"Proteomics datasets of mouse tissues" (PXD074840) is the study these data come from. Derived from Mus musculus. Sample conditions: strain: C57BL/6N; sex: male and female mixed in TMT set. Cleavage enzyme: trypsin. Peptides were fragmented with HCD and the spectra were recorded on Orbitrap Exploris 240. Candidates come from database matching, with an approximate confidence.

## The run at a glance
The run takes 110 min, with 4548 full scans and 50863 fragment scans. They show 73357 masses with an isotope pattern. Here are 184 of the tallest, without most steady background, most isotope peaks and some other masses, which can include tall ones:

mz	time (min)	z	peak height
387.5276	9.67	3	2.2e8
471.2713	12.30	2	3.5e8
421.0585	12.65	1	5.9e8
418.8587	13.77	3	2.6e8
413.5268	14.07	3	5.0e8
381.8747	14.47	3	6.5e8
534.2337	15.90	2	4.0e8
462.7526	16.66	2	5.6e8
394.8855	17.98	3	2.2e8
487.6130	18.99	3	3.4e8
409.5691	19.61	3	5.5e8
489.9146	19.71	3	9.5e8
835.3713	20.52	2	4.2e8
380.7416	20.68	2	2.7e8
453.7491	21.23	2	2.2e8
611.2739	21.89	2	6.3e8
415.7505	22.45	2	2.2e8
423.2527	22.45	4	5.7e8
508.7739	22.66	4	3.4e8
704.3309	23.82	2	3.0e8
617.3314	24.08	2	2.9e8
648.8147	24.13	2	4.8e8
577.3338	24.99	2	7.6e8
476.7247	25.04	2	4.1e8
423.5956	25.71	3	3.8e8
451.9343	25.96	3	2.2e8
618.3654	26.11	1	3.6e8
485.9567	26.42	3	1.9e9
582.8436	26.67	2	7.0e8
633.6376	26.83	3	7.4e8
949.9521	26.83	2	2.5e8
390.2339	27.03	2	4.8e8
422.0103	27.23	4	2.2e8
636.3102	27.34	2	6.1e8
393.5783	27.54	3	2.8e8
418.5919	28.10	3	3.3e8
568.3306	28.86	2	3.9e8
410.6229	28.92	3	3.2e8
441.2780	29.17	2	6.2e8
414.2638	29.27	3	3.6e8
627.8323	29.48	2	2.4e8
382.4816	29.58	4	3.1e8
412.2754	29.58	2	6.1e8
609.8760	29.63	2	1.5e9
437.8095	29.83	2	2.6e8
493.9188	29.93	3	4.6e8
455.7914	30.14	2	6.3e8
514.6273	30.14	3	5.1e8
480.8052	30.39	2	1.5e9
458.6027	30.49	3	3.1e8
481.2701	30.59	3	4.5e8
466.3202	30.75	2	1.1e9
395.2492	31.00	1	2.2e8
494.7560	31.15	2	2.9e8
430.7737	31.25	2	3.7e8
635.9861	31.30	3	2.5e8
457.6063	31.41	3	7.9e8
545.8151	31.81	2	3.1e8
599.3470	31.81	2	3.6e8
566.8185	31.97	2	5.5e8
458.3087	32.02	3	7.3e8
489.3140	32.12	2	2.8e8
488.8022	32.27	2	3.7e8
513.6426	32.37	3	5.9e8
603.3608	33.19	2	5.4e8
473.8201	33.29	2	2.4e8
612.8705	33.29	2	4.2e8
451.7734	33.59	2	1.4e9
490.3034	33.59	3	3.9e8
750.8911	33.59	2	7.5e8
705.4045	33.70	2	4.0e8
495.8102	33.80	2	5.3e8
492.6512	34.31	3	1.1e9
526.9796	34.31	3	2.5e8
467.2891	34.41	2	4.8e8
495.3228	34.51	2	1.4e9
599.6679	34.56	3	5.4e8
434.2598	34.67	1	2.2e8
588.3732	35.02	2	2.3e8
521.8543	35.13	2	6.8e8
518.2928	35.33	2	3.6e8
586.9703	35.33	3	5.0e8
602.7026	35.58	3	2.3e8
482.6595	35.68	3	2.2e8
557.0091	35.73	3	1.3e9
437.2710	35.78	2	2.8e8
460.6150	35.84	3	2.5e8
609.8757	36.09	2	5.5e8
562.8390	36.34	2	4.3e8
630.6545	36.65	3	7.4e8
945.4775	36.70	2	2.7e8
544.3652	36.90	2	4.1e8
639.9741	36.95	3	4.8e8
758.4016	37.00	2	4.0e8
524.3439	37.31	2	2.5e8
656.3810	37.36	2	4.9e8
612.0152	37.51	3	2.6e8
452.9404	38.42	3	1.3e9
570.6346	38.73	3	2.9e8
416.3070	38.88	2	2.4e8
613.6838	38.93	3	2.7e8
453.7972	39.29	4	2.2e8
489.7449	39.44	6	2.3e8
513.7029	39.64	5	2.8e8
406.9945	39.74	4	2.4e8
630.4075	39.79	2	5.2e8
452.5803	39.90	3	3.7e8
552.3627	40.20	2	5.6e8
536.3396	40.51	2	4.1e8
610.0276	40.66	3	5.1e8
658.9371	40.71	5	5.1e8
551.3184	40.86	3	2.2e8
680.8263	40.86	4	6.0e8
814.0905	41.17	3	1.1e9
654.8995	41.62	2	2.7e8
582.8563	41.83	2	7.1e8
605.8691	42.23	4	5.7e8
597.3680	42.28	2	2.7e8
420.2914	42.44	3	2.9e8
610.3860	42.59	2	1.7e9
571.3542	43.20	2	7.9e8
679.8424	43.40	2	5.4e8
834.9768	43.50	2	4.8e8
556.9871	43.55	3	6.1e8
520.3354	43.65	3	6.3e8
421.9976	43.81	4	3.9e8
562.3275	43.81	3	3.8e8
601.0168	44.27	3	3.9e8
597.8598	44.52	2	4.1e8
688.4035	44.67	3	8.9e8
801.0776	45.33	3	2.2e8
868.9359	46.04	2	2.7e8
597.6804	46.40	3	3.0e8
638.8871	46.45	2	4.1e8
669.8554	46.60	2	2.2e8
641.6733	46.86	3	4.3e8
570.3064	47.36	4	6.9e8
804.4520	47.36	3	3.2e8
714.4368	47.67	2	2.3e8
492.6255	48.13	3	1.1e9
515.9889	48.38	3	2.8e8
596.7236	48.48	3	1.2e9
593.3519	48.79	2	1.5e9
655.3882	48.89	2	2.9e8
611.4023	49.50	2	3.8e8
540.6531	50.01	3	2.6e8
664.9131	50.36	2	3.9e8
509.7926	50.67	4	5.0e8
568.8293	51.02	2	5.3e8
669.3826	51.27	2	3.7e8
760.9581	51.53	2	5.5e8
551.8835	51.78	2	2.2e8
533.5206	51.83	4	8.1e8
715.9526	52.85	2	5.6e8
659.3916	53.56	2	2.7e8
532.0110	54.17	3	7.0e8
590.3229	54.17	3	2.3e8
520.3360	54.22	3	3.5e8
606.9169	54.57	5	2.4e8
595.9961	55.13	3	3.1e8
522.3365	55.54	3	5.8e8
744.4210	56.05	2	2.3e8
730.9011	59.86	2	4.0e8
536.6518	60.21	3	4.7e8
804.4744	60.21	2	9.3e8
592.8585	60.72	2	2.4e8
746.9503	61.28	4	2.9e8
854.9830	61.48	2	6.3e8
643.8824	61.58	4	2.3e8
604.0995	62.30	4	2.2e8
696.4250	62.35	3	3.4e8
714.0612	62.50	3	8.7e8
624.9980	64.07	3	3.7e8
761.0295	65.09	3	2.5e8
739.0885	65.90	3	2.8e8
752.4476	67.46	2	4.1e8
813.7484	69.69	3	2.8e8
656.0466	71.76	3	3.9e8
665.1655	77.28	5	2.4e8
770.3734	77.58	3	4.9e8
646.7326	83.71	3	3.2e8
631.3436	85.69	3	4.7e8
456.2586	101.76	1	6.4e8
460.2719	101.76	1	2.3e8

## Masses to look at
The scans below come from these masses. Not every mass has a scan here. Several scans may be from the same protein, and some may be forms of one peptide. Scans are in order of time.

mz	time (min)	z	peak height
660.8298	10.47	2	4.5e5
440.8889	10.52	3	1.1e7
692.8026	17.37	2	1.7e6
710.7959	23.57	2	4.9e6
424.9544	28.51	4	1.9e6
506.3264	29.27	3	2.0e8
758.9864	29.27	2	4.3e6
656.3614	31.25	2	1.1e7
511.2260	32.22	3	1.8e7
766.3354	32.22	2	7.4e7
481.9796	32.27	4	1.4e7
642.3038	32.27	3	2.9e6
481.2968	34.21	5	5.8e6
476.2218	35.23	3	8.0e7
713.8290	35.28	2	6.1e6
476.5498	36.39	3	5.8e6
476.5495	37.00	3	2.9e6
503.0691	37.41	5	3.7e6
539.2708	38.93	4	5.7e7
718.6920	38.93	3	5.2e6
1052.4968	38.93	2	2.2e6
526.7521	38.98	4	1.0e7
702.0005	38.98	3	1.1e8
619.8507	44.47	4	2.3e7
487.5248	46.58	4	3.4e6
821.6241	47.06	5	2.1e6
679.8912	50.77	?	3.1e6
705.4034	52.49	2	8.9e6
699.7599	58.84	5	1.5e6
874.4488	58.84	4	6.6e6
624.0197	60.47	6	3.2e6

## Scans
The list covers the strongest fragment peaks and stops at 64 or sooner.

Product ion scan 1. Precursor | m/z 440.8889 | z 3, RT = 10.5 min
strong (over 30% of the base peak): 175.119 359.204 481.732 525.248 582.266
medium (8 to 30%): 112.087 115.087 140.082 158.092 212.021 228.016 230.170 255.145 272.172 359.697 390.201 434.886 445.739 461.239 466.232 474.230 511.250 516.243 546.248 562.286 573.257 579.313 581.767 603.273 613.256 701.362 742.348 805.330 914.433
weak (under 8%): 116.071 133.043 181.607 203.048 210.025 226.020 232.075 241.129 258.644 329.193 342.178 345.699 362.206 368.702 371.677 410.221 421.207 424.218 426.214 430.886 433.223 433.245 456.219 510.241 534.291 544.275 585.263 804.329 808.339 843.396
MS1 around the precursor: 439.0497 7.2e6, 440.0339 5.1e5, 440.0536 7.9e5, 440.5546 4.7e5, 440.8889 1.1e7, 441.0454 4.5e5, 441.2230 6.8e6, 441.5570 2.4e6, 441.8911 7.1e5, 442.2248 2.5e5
Annotated peaks: y1 175.119; y2 272.172; y3 359.204; y4 474.230; y5 603.273; y8²⁺ 466.232; b1 390.201; b2 461.239; b3 562.286; b4²⁺ 359.697; b5²⁺ 424.218; b6²⁺ 481.732; b7²⁺ 525.248; y1-NH3 158.092; y2-NH3 255.145; y3-NH3 342.178; y4-H2O 456.219; y5-H2O 585.263; y6-NH3 742.348; y6-NH3²⁺ 371.677; y7-NH3 843.396; y8-NH3 914.433; b3-H2O 544.275; b4-NH3 701.362; b7-H2O²⁺ 516.243; a1 362.206; a2 433.245; a3 534.291; precursor-H2O³⁺ 434.886; int. ATR 329.193; immonium R-NH3 112.087; immonium C(cam) 133.043; whole tag 230.170
Suggested sequence: [+229.1629]-C[+57.0215]ATREDSPR 99%

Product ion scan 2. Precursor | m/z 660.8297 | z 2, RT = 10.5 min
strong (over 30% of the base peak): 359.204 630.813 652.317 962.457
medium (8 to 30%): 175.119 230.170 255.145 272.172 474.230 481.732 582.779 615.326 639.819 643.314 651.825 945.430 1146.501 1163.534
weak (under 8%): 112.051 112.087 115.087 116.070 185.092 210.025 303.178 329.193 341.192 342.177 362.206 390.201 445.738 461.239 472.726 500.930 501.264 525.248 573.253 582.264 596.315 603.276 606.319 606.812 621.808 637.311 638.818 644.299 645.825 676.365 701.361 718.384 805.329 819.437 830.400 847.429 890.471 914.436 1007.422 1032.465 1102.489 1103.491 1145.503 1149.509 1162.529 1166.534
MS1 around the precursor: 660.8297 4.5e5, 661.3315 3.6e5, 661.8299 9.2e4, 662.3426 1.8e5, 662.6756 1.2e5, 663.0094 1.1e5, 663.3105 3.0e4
Same neutral mass as scan 1, at another charge and at about the same time. Recurring here: that scan's b2, b6²⁺, b7²⁺, y1, y2, y3, y4 and y5.
Annotated peaks: y1 175.119; y2 272.172; y3 359.204; y4 474.230; y5 603.276; b1 390.201; b2 461.239; b4 718.384; b5 847.429; b6 962.457; b6²⁺ 481.732; b7²⁺ 525.248; y2-NH3 255.145; y3-H2O 341.192; y3-NH3 342.177; y8-NH3 914.436; b4-NH3 701.361; b5-NH3 830.400; b6-NH3 945.430; b6-H2O²⁺ 472.726; b7-NH3 1032.465; a1 362.206; a5 819.437; precursor-H2O²⁺ 651.825; precursor-NH3²⁺ 652.317; int. SP 185.092; int. ATR 329.193; immonium R-NH3 112.087; whole tag 230.170
Suggested sequence: [+229.1629]-C[+57.0215]ATREDSPR 99%

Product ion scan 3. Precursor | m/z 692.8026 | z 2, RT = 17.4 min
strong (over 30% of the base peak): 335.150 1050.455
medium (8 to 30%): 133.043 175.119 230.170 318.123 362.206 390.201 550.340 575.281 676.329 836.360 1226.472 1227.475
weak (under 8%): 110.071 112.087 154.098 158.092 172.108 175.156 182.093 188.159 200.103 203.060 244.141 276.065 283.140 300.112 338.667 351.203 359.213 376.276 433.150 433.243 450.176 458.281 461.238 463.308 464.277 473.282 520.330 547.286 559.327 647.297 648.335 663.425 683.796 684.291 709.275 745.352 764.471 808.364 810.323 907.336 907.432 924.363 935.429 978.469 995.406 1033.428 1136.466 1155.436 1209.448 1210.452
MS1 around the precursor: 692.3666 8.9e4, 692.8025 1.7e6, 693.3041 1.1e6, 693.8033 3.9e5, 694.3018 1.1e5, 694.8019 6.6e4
Annotated peaks: y1 175.119; y2 335.150; y3 450.176; y5 709.275; y6 810.323; y7 924.363; y8 995.406; b1 390.201; b2 461.238; b3 575.281; b4 676.329; b5 836.360; b6 935.429; b7 1050.455; y1-NH3 158.092; y2-NH3 318.123; y3-NH3 433.150; y7-NH3 907.336; b7-NH3 1033.428; a1 362.206; a2 433.243; a3 547.286; a4 648.335; a5 808.364; a6 907.432; precursor-H2O²⁺ 683.796; precursor-NH3²⁺ 684.291; int. DC[+57.0215] 276.065; immonium R-NH3 112.087; immonium C(cam) 133.043; whole tag 230.170
Suggested sequence: [+229.1629]-C[+57.0215]ANTC[+57.0215]VDC[+57.0215]R 99%

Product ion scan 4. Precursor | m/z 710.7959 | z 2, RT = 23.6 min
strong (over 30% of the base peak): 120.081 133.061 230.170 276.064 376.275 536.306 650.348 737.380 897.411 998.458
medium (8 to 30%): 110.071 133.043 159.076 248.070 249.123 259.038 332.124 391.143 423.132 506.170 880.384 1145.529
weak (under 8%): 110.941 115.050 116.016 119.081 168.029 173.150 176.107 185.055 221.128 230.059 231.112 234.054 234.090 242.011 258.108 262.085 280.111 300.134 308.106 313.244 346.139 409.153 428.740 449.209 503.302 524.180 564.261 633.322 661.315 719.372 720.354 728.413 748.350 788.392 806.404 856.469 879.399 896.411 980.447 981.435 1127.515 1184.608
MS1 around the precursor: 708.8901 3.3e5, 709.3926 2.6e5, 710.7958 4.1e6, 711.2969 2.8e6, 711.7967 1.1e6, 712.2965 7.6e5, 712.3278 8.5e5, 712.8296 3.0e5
Annotated peaks: y1 376.275; y2 536.306; y3 650.348; y4 737.380; y5 897.411; y5²⁺ 449.209; y6 998.458; y7 1145.529; b2 276.064; b3 423.132; b4 524.180; y3-NH3 633.322; y4-H2O 719.372; y4-NH3 720.354; y5-H2O 879.399; y5-NH3 880.384; y6-H2O 980.447; y6-NH3 981.435; y7-H2O 1127.515; y7-H2O²⁺ 564.261; b4-H2O 506.170; a2 248.070; int. FT-CO 221.128; int. FT-H2O 231.112; int. TC[+57.0215]-CO 234.090; int. FT 249.123; int. TC[+57.0215] 262.085; int. C[+57.0215]F-CO 280.111; int. C[+57.0215]F 308.106; int. C[+57.0215]FT-H2O 391.143; int. C[+57.0215]FT 409.153; immonium F 120.081; immonium C(cam) 133.043; whole tag 230.170
Suggested sequence: DC[+57.0215]FTC[+57.0215]SNC[+57.0215]K[+229.1629] 99%

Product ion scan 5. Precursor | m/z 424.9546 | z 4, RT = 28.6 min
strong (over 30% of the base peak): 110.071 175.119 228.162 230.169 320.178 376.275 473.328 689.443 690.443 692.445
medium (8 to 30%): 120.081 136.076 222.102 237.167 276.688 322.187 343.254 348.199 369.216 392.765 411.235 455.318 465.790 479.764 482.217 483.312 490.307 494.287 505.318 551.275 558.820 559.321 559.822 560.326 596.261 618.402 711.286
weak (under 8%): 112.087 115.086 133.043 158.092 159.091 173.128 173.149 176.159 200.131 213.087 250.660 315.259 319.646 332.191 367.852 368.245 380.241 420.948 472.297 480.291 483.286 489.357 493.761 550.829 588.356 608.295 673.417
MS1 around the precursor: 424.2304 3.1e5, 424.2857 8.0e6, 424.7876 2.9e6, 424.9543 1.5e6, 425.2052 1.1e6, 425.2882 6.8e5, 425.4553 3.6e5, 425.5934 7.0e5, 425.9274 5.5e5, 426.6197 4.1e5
Annotated peaks: y1 175.119; y2 322.187; y3 482.217; y4 596.261; y5 711.286; b2²⁺ 250.660; b3²⁺ 332.191; b5²⁺ 493.761; b6²⁺ 551.275; b6³⁺ 367.852; b7²⁺ 608.295; y1-NH3 158.092; b2-NH3 483.286; immonium H 110.071; immonium R-NH3 112.087; immonium F 120.081; immonium C(cam) 133.043; immonium Y 136.076; immonium W 159.091; whole tag 230.169
Suggested sequence: [+229.1629]-NRYWHDNC[+57.0215]FR 99%

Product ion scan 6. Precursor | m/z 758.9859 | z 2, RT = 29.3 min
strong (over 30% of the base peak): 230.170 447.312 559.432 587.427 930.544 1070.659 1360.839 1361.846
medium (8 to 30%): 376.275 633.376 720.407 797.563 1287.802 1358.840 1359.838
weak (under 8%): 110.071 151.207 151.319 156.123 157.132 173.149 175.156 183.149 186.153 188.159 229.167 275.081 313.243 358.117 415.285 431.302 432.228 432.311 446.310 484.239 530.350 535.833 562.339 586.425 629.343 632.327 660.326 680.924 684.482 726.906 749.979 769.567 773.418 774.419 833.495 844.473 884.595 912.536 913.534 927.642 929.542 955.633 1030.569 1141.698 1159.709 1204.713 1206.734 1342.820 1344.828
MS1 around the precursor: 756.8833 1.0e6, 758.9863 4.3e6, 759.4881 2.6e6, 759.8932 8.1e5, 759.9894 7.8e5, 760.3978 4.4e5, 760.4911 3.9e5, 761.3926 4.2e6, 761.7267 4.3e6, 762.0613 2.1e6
Annotated peaks: y1 376.275; y2 447.312; y3 562.339; y4 633.376; y5 720.407; y6 833.495; y7 930.544; b1 587.427; b2 684.482; b3 797.563; b4 884.595; b5 955.633; b6 1070.659; b6²⁺ 535.833; b7 1141.698; y7-H2O 912.536; a1 559.432; a3 769.567; a5 927.642; precursor-H2O²⁺ 749.979; int. PISAD 484.239; whole tag 230.170; y7-H2O 13C 913.534
Suggested sequence: [+229.1629]-K[+229.1629]PISADAK[+229.1629] 99%

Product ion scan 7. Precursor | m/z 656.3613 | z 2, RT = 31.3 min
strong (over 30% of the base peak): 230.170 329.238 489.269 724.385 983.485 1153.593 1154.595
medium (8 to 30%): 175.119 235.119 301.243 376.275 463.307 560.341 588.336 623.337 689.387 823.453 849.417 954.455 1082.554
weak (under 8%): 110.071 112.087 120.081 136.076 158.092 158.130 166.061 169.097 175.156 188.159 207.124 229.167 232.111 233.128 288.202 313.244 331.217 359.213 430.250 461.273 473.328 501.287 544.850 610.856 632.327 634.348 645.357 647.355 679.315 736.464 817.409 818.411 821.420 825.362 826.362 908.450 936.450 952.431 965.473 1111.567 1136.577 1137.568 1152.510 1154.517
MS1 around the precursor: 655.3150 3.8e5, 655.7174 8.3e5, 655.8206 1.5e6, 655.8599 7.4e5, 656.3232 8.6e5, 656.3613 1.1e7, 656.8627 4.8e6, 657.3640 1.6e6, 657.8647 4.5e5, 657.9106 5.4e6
Annotated peaks: y1 376.275; y2 463.307; y3 623.337; y4 724.385; y5 823.453; y6 983.485; b1 329.238; b2 489.269; b3 588.336; b4 689.387; b5 849.417; b6 936.450; y6-H2O 965.473; a1 301.243; a2 461.273; a3 560.341; a5 821.420; a6 908.450; precursor-H2O²⁺ 647.355; whole tag 230.170
Suggested sequence: [+229.1629]-VC[+57.0215]VTC[+57.0215]SK[+229.1629] 99%

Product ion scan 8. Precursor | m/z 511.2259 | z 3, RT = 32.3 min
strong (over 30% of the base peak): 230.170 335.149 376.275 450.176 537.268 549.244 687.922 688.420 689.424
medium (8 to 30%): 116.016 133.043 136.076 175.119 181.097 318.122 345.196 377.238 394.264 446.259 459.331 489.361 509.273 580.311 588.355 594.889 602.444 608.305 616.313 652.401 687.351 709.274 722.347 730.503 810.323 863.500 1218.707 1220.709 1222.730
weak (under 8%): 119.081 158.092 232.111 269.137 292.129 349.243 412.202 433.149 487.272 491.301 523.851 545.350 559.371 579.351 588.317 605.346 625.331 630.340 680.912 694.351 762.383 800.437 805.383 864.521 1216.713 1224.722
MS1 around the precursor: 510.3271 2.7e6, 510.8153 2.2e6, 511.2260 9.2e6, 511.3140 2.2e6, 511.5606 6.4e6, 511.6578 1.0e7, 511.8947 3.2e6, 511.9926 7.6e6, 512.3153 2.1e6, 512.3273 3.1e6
Against scan 3, the neutral mass is about 147.07 Da heavier. Shared peaks include scan 3's y1, y2, y3, y5 and y6. Moved by the same mass: scan 3's b1 to 537.268 (b2 here), b2 to 608.305 (b3 here), b3 to 722.347 (b4 here).
Annotated peaks: y1 175.119; y2 335.149; y3 450.176; y4 549.244; y5 709.274; y6 810.323; b1 377.238; b2 537.268; b3 608.305; b4 722.347; y1-NH3 158.092; y2-NH3 318.122; y3-NH3 433.149; b5-H2O 805.383; a1 349.243; a2 509.273; a3 580.311; a4 694.351; immonium C(cam) 133.043; whole tag 230.170
Suggested sequence: [+229.1629]-FC[+57.0215]ANTC[+57.0215]VDC[+57.0215]R 99%
Likely co-fragmented peptide: [+229.1629]-DAAEAIK[+229.1629]K[+229.1629], charge 3, m/z 511.66; its peaks: y1 376.275; b3 487.272; b4 616.313; b5 687.351; b6 800.437

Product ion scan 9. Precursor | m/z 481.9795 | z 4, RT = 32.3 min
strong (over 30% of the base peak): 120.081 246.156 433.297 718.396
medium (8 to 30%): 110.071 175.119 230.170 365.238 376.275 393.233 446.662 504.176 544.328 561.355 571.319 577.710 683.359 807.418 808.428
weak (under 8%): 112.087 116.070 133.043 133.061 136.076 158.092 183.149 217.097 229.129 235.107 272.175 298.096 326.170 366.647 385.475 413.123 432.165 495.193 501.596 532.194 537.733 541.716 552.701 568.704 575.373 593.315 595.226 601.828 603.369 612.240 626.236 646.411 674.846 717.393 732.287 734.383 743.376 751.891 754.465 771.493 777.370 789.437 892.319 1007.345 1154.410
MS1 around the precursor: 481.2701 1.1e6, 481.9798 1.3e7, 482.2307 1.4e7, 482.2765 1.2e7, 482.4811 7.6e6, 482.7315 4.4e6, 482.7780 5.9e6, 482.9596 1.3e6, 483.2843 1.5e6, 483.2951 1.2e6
Annotated peaks: y1 376.275; y2 433.297; y3 561.355; y5 771.493; y8²⁺ 601.828; y9²⁺ 683.359; y10²⁺ 751.891; y10³⁺ 501.596; b8 1154.410; b8²⁺ 577.710; b8³⁺ 385.475; b9²⁺ 626.236; y3-NH3 544.328; y5-NH3 754.465; y8-NH3²⁺ 593.315; y9-NH3²⁺ 674.846; y10-NH3²⁺ 743.376; b8-H2O²⁺ 568.704; a2 235.107; int. C[+57.0215]H 298.096; int. DPL 326.170; int. DC[+57.0215]H 413.123; int. C[+57.0215]RD 432.165; int. YC[+57.0215]RD 595.226; immonium H 110.071; immonium R-NH3 112.087; immonium F 120.081; immonium C(cam) 133.043; immonium Y 136.076; whole tag 230.170
Suggested sequence: FDC[+57.0215]HYC[+57.0215]RDPLQGK[+229.1629] 99%

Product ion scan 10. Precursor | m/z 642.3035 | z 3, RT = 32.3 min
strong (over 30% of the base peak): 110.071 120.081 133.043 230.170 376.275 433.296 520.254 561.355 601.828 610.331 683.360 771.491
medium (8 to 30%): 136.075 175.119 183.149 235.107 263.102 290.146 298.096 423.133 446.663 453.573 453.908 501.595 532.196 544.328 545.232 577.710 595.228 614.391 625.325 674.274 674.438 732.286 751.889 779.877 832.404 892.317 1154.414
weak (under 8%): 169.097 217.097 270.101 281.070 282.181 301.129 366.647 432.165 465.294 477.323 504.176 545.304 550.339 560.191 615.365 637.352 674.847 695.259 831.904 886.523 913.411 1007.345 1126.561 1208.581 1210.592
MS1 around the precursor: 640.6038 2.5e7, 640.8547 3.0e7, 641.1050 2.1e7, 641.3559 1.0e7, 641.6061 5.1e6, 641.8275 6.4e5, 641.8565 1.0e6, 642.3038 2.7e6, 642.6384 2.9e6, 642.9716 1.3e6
The same neutral mass as scan 9, at another charge and at about the same time. Recurring here: scan 9's y1, y2, y3, y5, y8²⁺, y9²⁺, y10²⁺ and y10³⁺.
Annotated peaks: y1 376.275; y2 433.296; y3 561.355; y4 674.438; y5 771.491; y6 886.523; y8²⁺ 601.828; y9²⁺ 683.360; y10²⁺ 751.889; y10³⁺ 501.595; y11²⁺ 831.904; b2 263.102; b3 423.133; b4 560.191; b8 1154.414; b8²⁺ 577.710; y3-NH3 544.328; y9-NH3²⁺ 674.847; a2 235.107; a4 532.196; int. C[+57.0215]H-CO 270.101; int. C[+57.0215]H 298.096; int. HY 301.129; int. C[+57.0215]RD 432.165; int. YC[+57.0215]RD 595.228; immonium H 110.071; immonium F 120.081; immonium C(cam) 133.043; immonium Y 136.075; whole tag 230.170; y11²⁺ 13C 832.404
Suggested sequence: FDC[+57.0215]HYC[+57.0215]RDPLQGK[+229.1629] 99%

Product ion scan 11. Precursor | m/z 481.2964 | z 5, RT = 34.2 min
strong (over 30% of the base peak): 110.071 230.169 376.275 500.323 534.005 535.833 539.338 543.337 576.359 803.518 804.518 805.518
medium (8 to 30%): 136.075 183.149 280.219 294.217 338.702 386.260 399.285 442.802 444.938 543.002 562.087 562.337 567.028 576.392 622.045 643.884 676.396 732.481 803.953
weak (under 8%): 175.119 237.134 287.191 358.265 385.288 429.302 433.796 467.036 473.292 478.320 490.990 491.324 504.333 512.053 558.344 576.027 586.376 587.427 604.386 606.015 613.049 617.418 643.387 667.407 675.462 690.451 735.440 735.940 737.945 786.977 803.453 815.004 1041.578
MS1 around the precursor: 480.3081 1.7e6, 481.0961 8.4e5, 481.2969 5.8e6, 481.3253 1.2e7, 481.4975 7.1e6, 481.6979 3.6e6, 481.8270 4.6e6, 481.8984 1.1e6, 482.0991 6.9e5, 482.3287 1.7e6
Compared with scan 6, this peptide measures about 885.49 Da heavier. Shared peaks include that scan's b1, b6²⁺ and y1.
Annotated peaks: y1 376.275; y2 539.338; y3 676.396; y3²⁺ 338.702; y7³⁺ 444.938; y10²⁺ 803.453; y12³⁺ 606.015; b1 587.427; b1²⁺ 294.217; b3²⁺ 399.285; b4²⁺ 442.802; b5²⁺ 478.320; b6²⁺ 535.833; b8³⁺ 500.323; b9³⁺ 543.337; b10³⁺ 576.359; b11³⁺ 622.045; y1-H2O 358.265; b4-H2O²⁺ 433.796; int. VH 237.134; int. AK[+229.1629] 429.302; int. AK[+229.1629]E 558.344; int. K[+229.1629]EV 586.376; immonium H 110.071; immonium Y 136.075; whole tag 230.169; y10²⁺ 13C 803.953
Suggested sequence: [+229.1629]-K[+229.1629]PISADAK[+229.1629]EVHYK[+229.1629] 99%

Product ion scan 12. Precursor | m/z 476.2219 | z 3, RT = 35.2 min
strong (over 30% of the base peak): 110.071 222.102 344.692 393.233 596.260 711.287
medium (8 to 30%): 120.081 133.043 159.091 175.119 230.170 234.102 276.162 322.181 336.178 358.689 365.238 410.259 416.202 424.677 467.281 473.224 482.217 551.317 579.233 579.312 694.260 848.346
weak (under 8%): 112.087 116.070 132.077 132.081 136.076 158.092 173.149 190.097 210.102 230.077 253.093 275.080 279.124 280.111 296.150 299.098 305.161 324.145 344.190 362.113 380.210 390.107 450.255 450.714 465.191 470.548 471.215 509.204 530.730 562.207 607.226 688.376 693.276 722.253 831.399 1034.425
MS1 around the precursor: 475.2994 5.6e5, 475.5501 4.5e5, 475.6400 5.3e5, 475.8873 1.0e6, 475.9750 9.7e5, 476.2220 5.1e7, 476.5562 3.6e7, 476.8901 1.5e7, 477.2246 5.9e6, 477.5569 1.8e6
Compared with scan 5, this peptide measures about 270.15 Da lighter. Recurring here: that scan's y1, y3, y4 and y5. Moved by the same mass, divided by the ion's charge: that scan's b5²⁺ to 358.689 (b3²⁺ here), b6²⁺ to 416.202 (b4²⁺ here), b7²⁺ to 473.224 (b5²⁺ here).
Annotated peaks: y1 175.119; y3 482.217; y4 596.260; y5 711.287; y6 848.346; y6²⁺ 424.677; y7 1034.425; b1 393.233; b2 579.312; b3²⁺ 358.689; b4 831.399; b4²⁺ 416.202; b5²⁺ 473.224; y1-NH3 158.092; y2-NH3 305.161; y3-NH3 465.191; y4-NH3 579.233; y5-H2O 693.276; y5-NH3 694.260; y7-NH3²⁺ 509.204; a1 365.238; a2 551.317; a3 688.376; precursor-NH3³⁺ 470.548; int. DN 230.077; int. HD 253.093; int. NC[+57.0215] 275.080; int. WH-CO 296.150; int. WH 324.145; int. DNC[+57.0215] 390.107; immonium H 110.071; immonium R-NH3 112.087; immonium F 120.081; immonium C(cam) 133.043; immonium Y 136.076; immonium W 159.091; whole tag 230.170
Suggested sequence: [+229.1629]-YWHDNC[+57.0215]FR 99%

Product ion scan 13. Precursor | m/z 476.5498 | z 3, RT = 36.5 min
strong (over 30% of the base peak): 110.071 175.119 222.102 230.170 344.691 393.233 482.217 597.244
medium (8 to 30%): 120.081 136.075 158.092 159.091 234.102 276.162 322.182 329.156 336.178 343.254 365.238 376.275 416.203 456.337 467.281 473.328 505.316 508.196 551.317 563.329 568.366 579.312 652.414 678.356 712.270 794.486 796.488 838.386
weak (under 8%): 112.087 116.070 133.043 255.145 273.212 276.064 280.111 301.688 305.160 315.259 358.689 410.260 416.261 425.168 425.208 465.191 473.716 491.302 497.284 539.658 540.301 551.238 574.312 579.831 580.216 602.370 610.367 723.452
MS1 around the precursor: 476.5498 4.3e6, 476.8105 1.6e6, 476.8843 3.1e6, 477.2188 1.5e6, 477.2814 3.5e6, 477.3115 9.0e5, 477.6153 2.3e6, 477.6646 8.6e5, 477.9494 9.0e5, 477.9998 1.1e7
Compared with scan 12, this peptide measures about 0.98 Da heavier. Shared peaks include scan 12's b1, b2, b3²⁺, b4²⁺, y1 and y3. Shifted by that mass, divided by the ion's charge: scan 12's b5²⁺ to 473.716, y4 to 597.244, y5 to 712.270, y6²⁺ to 425.168.
Annotated peaks: y1 175.119; y3 482.217; y4 597.244; y5 712.270; y6²⁺ 425.168; b1 393.233; b2 579.312; b3²⁺ 358.689; b4²⁺ 416.203; b5²⁺ 473.716; y1-NH3 158.092; y2-NH3 305.160; y3-NH3 465.191; y4-NH3 580.216; a1 365.238; a2 551.317; int. N[+0.9840]C[+57.0215] 276.064; immonium H 110.071; immonium R-NH3 112.087; immonium F 120.081; immonium C(cam) 133.043; immonium Y 136.075; immonium W 159.091; whole tag 230.170
Suggested sequence: [+229.1629]-YWHDN[+0.9840]C[+57.0215]FR 99%

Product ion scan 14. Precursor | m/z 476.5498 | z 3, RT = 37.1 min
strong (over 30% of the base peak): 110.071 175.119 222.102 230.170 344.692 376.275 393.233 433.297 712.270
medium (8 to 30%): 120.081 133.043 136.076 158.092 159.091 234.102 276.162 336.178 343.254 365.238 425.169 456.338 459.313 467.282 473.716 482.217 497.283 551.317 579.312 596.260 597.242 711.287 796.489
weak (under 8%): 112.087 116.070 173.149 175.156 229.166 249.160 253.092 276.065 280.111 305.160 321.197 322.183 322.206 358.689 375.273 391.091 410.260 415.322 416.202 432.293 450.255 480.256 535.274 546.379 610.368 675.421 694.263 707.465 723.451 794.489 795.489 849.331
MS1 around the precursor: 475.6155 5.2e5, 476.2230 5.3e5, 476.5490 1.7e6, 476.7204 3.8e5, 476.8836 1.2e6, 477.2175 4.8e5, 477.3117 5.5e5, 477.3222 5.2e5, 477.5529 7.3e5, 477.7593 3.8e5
The same precursor as scan 13. Recurring here: scan 13's b3²⁺, b4²⁺, b5²⁺, y1, y3, y4, y5 and y6²⁺.
Annotated peaks: y1 175.119; y2 322.183; y3 482.217; y4 597.242; y5 712.270; y6 849.331; y6²⁺ 425.169; b1 393.233; b2 579.312; b3²⁺ 358.689; b4²⁺ 416.202; b5²⁺ 473.716; y1-NH3 158.092; y2-NH3 305.160; y5-H2O 694.263; a1 365.238; a2 551.317; int. HD 253.092; int. N[+0.9840]C[+57.0215] 276.065; int. DN[+0.9840]C[+57.0215] 391.091; immonium H 110.071; immonium R-NH3 112.087; immonium F 120.081; immonium C(cam) 133.043; immonium Y 136.076; immonium W 159.091; whole tag 230.170
Suggested sequence: [+229.1629]-YWHDN[+0.9840]C[+57.0215]FR 99%

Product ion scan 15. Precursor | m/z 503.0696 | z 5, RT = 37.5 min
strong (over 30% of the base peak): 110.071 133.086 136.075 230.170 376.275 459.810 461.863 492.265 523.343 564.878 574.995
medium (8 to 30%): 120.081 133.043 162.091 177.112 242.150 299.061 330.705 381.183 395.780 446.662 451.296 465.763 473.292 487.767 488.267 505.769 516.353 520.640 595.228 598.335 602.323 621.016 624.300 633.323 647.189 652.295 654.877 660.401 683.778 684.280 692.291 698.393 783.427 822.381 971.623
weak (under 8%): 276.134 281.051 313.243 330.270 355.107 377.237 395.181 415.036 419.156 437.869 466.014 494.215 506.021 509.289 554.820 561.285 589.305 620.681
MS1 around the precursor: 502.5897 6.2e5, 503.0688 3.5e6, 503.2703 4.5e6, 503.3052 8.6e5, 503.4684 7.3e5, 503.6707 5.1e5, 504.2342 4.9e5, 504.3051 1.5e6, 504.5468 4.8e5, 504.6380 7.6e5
Annotated peaks: y1 376.275; y3²⁺ 395.780; y4²⁺ 459.810; y5²⁺ 516.353; y6²⁺ 564.878; y9³⁺ 520.640; y10³⁺ 574.995; y11³⁺ 620.681; b1 377.237; b2 492.265; b3 652.295; b4²⁺ 395.181; b8²⁺ 692.291; b8³⁺ 461.863; b9³⁺ 494.215; y4-NH3²⁺ 451.296; b8-NH3²⁺ 683.778; a3 624.300; int. LQ 242.150; int. YC[+57.0215]RD 595.228; immonium H 110.071; immonium F 120.081; immonium C(cam) 133.043; immonium Y 136.075; whole tag 230.170; y11³⁺ 13C 621.016; b8-NH3²⁺ 13C 684.280
Suggested sequence: [+229.1629]-FDC[+57.0215]HYC[+57.0215]RDPLQGK[+229.1629]K[+229.1629] 99%

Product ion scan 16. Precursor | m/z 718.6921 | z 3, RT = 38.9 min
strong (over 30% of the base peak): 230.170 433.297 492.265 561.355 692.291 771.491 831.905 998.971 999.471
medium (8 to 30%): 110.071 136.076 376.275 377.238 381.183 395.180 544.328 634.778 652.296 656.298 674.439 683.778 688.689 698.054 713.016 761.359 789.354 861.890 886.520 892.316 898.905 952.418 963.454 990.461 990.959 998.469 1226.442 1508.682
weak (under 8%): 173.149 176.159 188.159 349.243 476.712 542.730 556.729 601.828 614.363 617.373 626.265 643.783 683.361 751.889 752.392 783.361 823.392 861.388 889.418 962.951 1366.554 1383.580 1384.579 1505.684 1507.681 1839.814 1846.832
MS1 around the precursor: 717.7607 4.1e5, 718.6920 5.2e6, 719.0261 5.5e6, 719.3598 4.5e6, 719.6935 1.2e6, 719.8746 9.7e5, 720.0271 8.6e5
Against scan 9, the neutral mass is about 229.17 Da heavier. Recurring here: scan 9's y1, y2, y3, y5, y8²⁺, y9²⁺ and y10²⁺. Shifted by that mass, divided by the ion's charge: scan 9's b8 to 1383.580, b8²⁺ to 692.291.
Annotated peaks: y1 376.275; y2 433.297; y3 561.355; y4 674.439; y5 771.491; y6 886.520; y8²⁺ 601.828; y9²⁺ 683.361; y10²⁺ 751.889; y11²⁺ 831.905; y12²⁺ 889.418; b1 377.238; b2 492.265; b3 652.296; b4 789.354; b4²⁺ 395.180; b5 952.418; b5²⁺ 476.712; b6²⁺ 556.729; b7²⁺ 634.778; b8 1383.580; b8²⁺ 692.291; b11²⁺ 861.388; y3-NH3 544.328; y11-NH3²⁺ 823.392; b7-NH3²⁺ 626.265; b8-NH3 1366.554; b8-NH3²⁺ 683.778; a1 349.243; a4 761.359; precursor-NH3³⁺ 713.016; immonium H 110.071; immonium Y 136.076; whole tag 230.170; y10²⁺ 13C 752.392; b11²⁺ 13C 861.890; b8 13C 1384.579
Suggested sequence: [+229.1629]-FDC[+57.0215]HYC[+57.0215]RDPLQGK[+229.1629] 99%

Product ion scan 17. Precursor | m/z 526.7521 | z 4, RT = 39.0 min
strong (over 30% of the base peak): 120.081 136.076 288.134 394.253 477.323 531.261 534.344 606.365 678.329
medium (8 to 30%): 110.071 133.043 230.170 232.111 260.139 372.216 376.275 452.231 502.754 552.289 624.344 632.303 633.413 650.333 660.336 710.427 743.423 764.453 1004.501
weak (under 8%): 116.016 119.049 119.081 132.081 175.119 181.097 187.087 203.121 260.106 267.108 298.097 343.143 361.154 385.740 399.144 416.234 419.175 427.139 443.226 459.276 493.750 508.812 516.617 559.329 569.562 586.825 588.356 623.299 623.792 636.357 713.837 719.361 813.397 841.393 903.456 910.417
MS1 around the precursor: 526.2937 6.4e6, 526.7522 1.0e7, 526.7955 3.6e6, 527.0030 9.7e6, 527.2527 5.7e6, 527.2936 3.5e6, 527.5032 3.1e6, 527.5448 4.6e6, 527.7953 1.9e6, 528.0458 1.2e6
Annotated peaks: y1 376.275; y2 477.323; y3 606.365; y4 743.423; y4²⁺ 372.216; y5 903.456; y5²⁺ 452.231; y6 1004.501; y6²⁺ 502.754; y7²⁺ 552.289; y8²⁺ 632.303; y9²⁺ 713.837; b2 416.234; b3 531.261; b4 678.329; b5 841.393; y3-H2O 588.356; y5-H2O²⁺ 443.226; y6-H2O²⁺ 493.750; y8-H2O²⁺ 623.299; y8-NH3²⁺ 623.792; a4 650.333; a5 813.397; int. C[+57.0215]V-CO 232.111; int. C[+57.0215]V 260.106; int. HE 267.108; int. C[+57.0215]H 298.097; int. C[+57.0215]VT-H2O 343.143; int. C[+57.0215]VT 361.154; int. TC[+57.0215]H 399.144; int. C[+57.0215]HE 427.139; immonium H 110.071; immonium F 120.081; immonium C(cam) 133.043; immonium Y 136.076; whole tag 230.170
Suggested sequence: [+229.1629]-GEDFYC[+57.0215]VTC[+57.0215]HETK[+229.1629] 99%

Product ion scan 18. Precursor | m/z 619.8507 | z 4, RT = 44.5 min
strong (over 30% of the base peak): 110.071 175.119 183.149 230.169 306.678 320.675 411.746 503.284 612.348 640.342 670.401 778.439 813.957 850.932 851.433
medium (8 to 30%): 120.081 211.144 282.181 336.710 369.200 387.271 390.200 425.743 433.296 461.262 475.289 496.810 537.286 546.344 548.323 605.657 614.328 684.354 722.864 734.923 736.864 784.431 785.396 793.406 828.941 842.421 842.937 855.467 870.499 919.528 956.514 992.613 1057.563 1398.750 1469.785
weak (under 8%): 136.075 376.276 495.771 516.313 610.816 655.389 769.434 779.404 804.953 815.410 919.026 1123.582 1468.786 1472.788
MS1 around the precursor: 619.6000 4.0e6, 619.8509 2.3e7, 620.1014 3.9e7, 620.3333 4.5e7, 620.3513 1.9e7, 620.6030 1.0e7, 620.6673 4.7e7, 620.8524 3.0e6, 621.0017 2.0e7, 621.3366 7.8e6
Annotated peaks: y1 376.276; y2 433.296; y3 548.323; y5 992.613; y5²⁺ 496.810; y6²⁺ 546.344; y8²⁺ 670.401; y9²⁺ 734.923; y10²⁺ 778.439; y11²⁺ 813.957; y12²⁺ 870.499; y13²⁺ 919.026; b1 390.200; b2 503.284; b3 640.342; b3²⁺ 320.675; b4²⁺ 369.200; b5²⁺ 425.743; b6²⁺ 461.262; y10-H2O²⁺ 769.434; y11-H2O²⁺ 804.953; b7-H2O²⁺ 495.771; b9-H2O²⁺ 610.816; b10-H2O²⁺ 684.354; b13-NH3²⁺ 956.514; a2 475.289; a3 612.348; int. PL-CO 183.149; int. PL 211.144; int. PLA 282.181; immonium H 110.071; immonium F 120.081; whole tag 230.169; y13²⁺ 13C 919.528
Suggested sequence: [+229.1629]-C[+57.0215]LHPLASETFVSK[+229.1629]DGK[+229.1629] 99%
Likely co-fragmented peptide: [+229.1629]-GYSFTTTAEREIVR, charge 3, m/z 620.33; its peaks: y1 175.119; y3 387.271; y4 516.313; b3 537.286; b5 785.396

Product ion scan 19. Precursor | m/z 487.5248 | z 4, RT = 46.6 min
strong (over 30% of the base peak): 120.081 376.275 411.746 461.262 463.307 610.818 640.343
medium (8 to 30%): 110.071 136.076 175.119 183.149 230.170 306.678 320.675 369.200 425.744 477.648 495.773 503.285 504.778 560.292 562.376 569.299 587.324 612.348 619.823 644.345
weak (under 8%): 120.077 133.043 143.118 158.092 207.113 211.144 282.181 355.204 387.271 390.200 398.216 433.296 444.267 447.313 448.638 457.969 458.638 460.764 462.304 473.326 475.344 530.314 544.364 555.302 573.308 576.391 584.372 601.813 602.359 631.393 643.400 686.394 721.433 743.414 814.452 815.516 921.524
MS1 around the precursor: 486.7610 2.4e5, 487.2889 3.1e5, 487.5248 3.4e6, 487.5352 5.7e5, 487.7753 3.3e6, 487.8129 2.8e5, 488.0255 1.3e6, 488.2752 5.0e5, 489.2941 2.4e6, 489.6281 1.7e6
Compared with scan 18, this peptide measures about 529.30 Da lighter. Recurring here: that scan's b1, b2, b3, b3²⁺, b4²⁺, b5²⁺, b6²⁺ and y1. Moved by the same mass: that scan's y5 to 463.307 (y2 here).
Annotated peaks: y1 376.275; y2 463.307; y3 562.376; b1 390.200; b2 503.285; b3 640.343; b3²⁺ 320.675; b4²⁺ 369.200; b5²⁺ 425.744; b6 921.524; b6²⁺ 461.262; b7²⁺ 504.778; b8²⁺ 569.299; b9²⁺ 619.823; y3-H2O 544.364; b7-H2O²⁺ 495.773; b8-H2O²⁺ 560.292; b9-H2O²⁺ 610.818; a3 612.348; int. PL-CO 183.149; int. PL 211.144; int. PLA 282.181; immonium H 110.071; immonium F 120.081; immonium C(cam) 133.043; whole tag 230.170
Suggested sequence: [+229.1629]-C[+57.0215]LHPLASETFVSK[+229.1629] 99%

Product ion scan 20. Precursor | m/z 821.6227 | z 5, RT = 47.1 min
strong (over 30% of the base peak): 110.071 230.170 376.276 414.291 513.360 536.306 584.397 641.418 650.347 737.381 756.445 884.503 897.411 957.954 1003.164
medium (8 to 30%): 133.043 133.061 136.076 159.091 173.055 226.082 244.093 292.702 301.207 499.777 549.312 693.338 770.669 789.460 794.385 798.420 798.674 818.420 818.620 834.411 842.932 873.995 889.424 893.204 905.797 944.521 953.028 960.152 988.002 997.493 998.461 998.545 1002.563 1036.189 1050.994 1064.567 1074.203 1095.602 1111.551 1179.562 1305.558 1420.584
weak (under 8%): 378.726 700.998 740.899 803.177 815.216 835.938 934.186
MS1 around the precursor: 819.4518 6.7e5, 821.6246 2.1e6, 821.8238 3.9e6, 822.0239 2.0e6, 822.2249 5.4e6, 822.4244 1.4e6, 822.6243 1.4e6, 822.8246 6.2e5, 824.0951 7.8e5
Against scan 4, this peptide measures about 2683.50 Da heavier. The peaks in common include scan 4's y1, y2, y3, y4, y5 and y6.
Annotated peaks: y1 376.276; y2 536.306; y3 650.347; y4 737.381; y5 897.411; y6 998.461; y8 1305.558; y9 1420.584; y10²⁺ 889.424; y11²⁺ 957.954; y12²⁺ 1050.994; y12³⁺ 700.998; y15²⁺ 1179.562; y16³⁺ 905.797; y17³⁺ 960.152; y18³⁺ 1003.164; y19³⁺ 1036.189; y20³⁺ 1074.203; b1 301.207; b2 414.291; b3 513.360; b4 584.397; b5 641.418; b6 756.445; b7 884.503; b8 998.545; b12²⁺ 873.995; b14²⁺ 953.028; b15²⁺ 1002.563; b16²⁺ 1095.602; b14-NH3²⁺ 944.521; int. GD 173.055; int. DQ 244.093; immonium H 110.071; immonium C(cam) 133.043; immonium Y 136.076; immonium W 159.091; whole tag 230.170
Suggested sequence: [+229.1629]-AIVAGDQNVEYK[+229.1629]GTVWHK[+229.1629]DC[+57.0215]FTC[+57.0215]SNC[+57.0215]K[+229.1629] 99%

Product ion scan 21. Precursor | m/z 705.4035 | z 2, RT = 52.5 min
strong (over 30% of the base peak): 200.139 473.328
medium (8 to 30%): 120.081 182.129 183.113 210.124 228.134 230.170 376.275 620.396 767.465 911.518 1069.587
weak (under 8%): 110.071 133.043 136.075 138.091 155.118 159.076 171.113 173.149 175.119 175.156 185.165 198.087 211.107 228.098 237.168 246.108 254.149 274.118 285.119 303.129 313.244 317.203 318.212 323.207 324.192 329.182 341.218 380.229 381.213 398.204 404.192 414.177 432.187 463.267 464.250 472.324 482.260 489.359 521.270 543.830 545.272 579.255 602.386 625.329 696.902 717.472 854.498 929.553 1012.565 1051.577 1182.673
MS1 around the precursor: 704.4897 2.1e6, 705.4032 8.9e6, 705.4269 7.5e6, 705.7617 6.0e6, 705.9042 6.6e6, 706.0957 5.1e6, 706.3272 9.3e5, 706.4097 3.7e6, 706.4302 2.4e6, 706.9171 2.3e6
Annotated peaks: y1 376.275; y2 473.328; y3 620.396; y4 767.465; y5 854.498; y6 911.518; y7 1012.565; y8 1069.587; y9 1182.673; b2 228.134; b3 341.218; y3-H2O 602.386; y8-H2O 1051.577; b2-H2O 210.124; b2-NH3 211.107; b3-H2O 323.207; b3-NH3 324.192; b4-H2O 380.229; b4-NH3 381.213; b5-NH3 482.260; b7-H2O 625.329; a2 200.139; int. GT 159.076; int. IG 171.113; int. TGS-H2O 228.098; int. TGS 246.108; int. GTGS 303.129; int. IGTG 329.182; immonium F 120.081; whole tag 230.170
Suggested sequence: QVIGTGSFFPK[+229.1629] 99%

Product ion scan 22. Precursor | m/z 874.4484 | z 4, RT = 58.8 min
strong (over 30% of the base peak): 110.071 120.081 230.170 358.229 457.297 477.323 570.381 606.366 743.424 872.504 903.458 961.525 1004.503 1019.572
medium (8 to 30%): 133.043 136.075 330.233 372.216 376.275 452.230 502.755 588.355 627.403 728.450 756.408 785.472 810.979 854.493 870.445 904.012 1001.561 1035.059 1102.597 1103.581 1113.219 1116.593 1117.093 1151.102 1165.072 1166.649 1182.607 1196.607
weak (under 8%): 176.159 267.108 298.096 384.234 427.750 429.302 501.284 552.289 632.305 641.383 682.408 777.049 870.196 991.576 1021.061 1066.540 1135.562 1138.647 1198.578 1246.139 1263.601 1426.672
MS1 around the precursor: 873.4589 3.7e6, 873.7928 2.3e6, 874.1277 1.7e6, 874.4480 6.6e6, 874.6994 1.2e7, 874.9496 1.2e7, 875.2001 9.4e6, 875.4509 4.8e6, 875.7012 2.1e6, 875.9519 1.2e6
Compared with scan 17, this peptide measures about 1390.79 Da heavier. Recurring here: that scan's y4, y4²⁺, y5, y5²⁺, y6, y6²⁺, y7²⁺ and y8²⁺.
Annotated peaks: y1 376.275; y2 477.323; y3 606.366; y4 743.424; y4²⁺ 372.216; y5 903.458; y5²⁺ 452.230; y6 1004.503; y6²⁺ 502.755; y7 1103.581; y7²⁺ 552.289; y8 1263.601; y8²⁺ 632.305; y9 1426.672; y15²⁺ 1165.072; y15³⁺ 777.049; b1 358.229; b2 457.297; b3 570.381; b4 627.403; b5 728.450; b6 785.472; b7 872.504; b8 1019.572; b9 1166.649; b11²⁺ 810.979; b13²⁺ 904.012; b14²⁺ 961.525; b15²⁺ 1035.059; b16²⁺ 1116.593; b17²⁺ 1196.607; b18²⁺ 1246.139; y3-H2O 588.355; b7-H2O 854.493; b8-H2O 1001.561; a1 330.233; a2 429.302; a8 991.576; a9 1138.647; precursor-NH3⁴⁺ 870.196; int. HE 267.108; int. C[+57.0215]H 298.096; int. PK[+229.1629]GE 641.383; int. PK[+229.1629]GED 756.408; immonium H 110.071; immonium F 120.081; immonium C(cam) 133.043; immonium Y 136.075; whole tag 230.170; precursor-NH3⁴⁺ 13C 870.445; b16²⁺ 13C 1117.093
Suggested sequence: [+229.1629]-QVIGTGSFFPK[+229.1629]GEDFYC[+57.0215]VTC[+57.0215]HETK[+229.1629] 99%

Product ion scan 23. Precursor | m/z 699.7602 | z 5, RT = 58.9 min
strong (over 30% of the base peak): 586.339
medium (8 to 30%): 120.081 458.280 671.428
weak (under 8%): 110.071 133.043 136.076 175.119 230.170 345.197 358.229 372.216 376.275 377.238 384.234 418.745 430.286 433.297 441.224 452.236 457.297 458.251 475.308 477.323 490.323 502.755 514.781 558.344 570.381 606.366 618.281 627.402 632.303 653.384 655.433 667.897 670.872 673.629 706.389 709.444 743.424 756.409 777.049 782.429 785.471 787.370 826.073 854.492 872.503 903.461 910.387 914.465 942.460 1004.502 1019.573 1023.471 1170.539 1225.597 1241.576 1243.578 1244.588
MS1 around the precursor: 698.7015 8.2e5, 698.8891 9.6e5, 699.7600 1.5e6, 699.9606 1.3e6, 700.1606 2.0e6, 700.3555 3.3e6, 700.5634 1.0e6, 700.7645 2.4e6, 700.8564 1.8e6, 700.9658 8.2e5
The same neutral mass as scan 22, at another charge and at about the same time. Shared peaks include that scan's y4, y4²⁺, y5, y5²⁺, y6, y6²⁺, y8²⁺ and y15³⁺.
Annotated peaks: y1 376.275; y2 477.323; y3 606.366; y4 743.424; y4²⁺ 372.216; y5 903.461; y5²⁺ 452.236; y6 1004.502; y6²⁺ 502.755; y8²⁺ 632.303; y10²⁺ 787.370; y15³⁺ 777.049; y16³⁺ 826.073; b1 358.229; b2 457.297; b3 570.381; b4 627.402; b6 785.471; b7 872.503; b8 1019.573; b7-H2O 854.492; int. PK[+229.1629]GED 756.409; immonium H 110.071; immonium F 120.081; immonium C(cam) 133.043; immonium Y 136.076; whole tag 230.170
Suggested sequence: [+229.1629]-QVIGTGSFFPK[+229.1629]GEDFYC[+57.0215]VTC[+57.0215]HETK[+229.1629] 99%
Likely co-fragmented peptide: [+229.1629]-FLYEC[+57.0215]PWR, charge 2, m/z 700.36; its peaks: y1 175.119; y3 458.251; b2 490.323; y4 618.281; b3 653.384; b4 782.429; y6 910.387; b5 942.460; y7 1023.471; b7 1225.597

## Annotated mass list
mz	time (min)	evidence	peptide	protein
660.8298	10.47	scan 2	[+229.1629]-C[+57.0215]ATREDSPR	Fhl1
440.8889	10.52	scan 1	[+229.1629]-C[+57.0215]ATREDSPR	Fhl1
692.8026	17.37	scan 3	[+229.1629]-C[+57.0215]ANTC[+57.0215]VDC[+57.0215]R	Fhl1
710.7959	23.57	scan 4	DC[+57.0215]FTC[+57.0215]SNC[+57.0215]K[+229.1629]	Fhl1
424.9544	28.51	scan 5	[+229.1629]-NRYWHDNC[+57.0215]FR	Fhl1
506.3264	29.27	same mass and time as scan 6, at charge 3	[+229.1629]-K[+229.1629]PISADAK[+229.1629]	Fhl1
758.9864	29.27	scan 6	[+229.1629]-K[+229.1629]PISADAK[+229.1629]	Fhl1
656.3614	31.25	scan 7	[+229.1629]-VC[+57.0215]VTC[+57.0215]SK[+229.1629]	Fhl1
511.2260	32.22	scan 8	[+229.1629]-FC[+57.0215]ANTC[+57.0215]VDC[+57.0215]R	Fhl1
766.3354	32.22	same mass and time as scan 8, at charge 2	[+229.1629]-FC[+57.0215]ANTC[+57.0215]VDC[+57.0215]R	Fhl1
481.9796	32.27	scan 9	FDC[+57.0215]HYC[+57.0215]RDPLQGK[+229.1629]	Fhl1
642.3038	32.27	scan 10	FDC[+57.0215]HYC[+57.0215]RDPLQGK[+229.1629]	Fhl1
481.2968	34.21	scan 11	[+229.1629]-K[+229.1629]PISADAK[+229.1629]EVHYK[+229.1629]	Fhl1
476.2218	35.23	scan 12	[+229.1629]-YWHDNC[+57.0215]FR	Fhl1
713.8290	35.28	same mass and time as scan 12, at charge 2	[+229.1629]-YWHDNC[+57.0215]FR	Fhl1
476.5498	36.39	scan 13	[+229.1629]-YWHDN[+0.9840]C[+57.0215]FR	Fhl1
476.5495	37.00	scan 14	[+229.1629]-YWHDN[+0.9840]C[+57.0215]FR	Fhl1
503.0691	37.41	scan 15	[+229.1629]-FDC[+57.0215]HYC[+57.0215]RDPLQGK[+229.1629]K[+229.1629]	Fhl1
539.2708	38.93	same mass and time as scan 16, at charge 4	[+229.1629]-FDC[+57.0215]HYC[+57.0215]RDPLQGK[+229.1629]	Fhl1
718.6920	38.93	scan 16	[+229.1629]-FDC[+57.0215]HYC[+57.0215]RDPLQGK[+229.1629]	Fhl1
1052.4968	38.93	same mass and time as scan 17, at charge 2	[+229.1629]-GEDFYC[+57.0215]VTC[+57.0215]HETK[+229.1629]	Fhl1
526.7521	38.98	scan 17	[+229.1629]-GEDFYC[+57.0215]VTC[+57.0215]HETK[+229.1629]	Fhl1
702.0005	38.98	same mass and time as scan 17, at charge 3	[+229.1629]-GEDFYC[+57.0215]VTC[+57.0215]HETK[+229.1629]	Fhl1
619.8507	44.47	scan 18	[+229.1629]-C[+57.0215]LHPLASETFVSK[+229.1629]DGK[+229.1629]	Fhl1
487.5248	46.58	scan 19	[+229.1629]-C[+57.0215]LHPLASETFVSK[+229.1629]	Fhl1
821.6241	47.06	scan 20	[+229.1629]-AIVAGDQNVEYK[+229.1629]GTVWHK[+229.1629]DC[+57.0215]FTC[+57.0215]SNC[+57.0215]K[+229.1629]	Fhl1
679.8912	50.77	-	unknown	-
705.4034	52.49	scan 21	QVIGTGSFFPK[+229.1629]	Fhl1
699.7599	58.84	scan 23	[+229.1629]-QVIGTGSFFPK[+229.1629]GEDFYC[+57.0215]VTC[+57.0215]HETK[+229.1629]	Fhl1
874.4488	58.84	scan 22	[+229.1629]-QVIGTGSFFPK[+229.1629]GEDFYC[+57.0215]VTC[+57.0215]HETK[+229.1629]	Fhl1
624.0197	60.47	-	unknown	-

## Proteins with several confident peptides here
- Scans 1, 2, 3, 4, 5, 6, 7, 8, 9, 10, 11, 12, 13, 14, 15, 16, 17, 18, 19, 20, 21, 22 and 23: 17 peptides of Four and a half LIM domains protein 1 (Fhl1, P97447). These scans cover residues 5-18, 35-67, 71-86, 92-100, 107-157 and 187-193 of its 280 residues.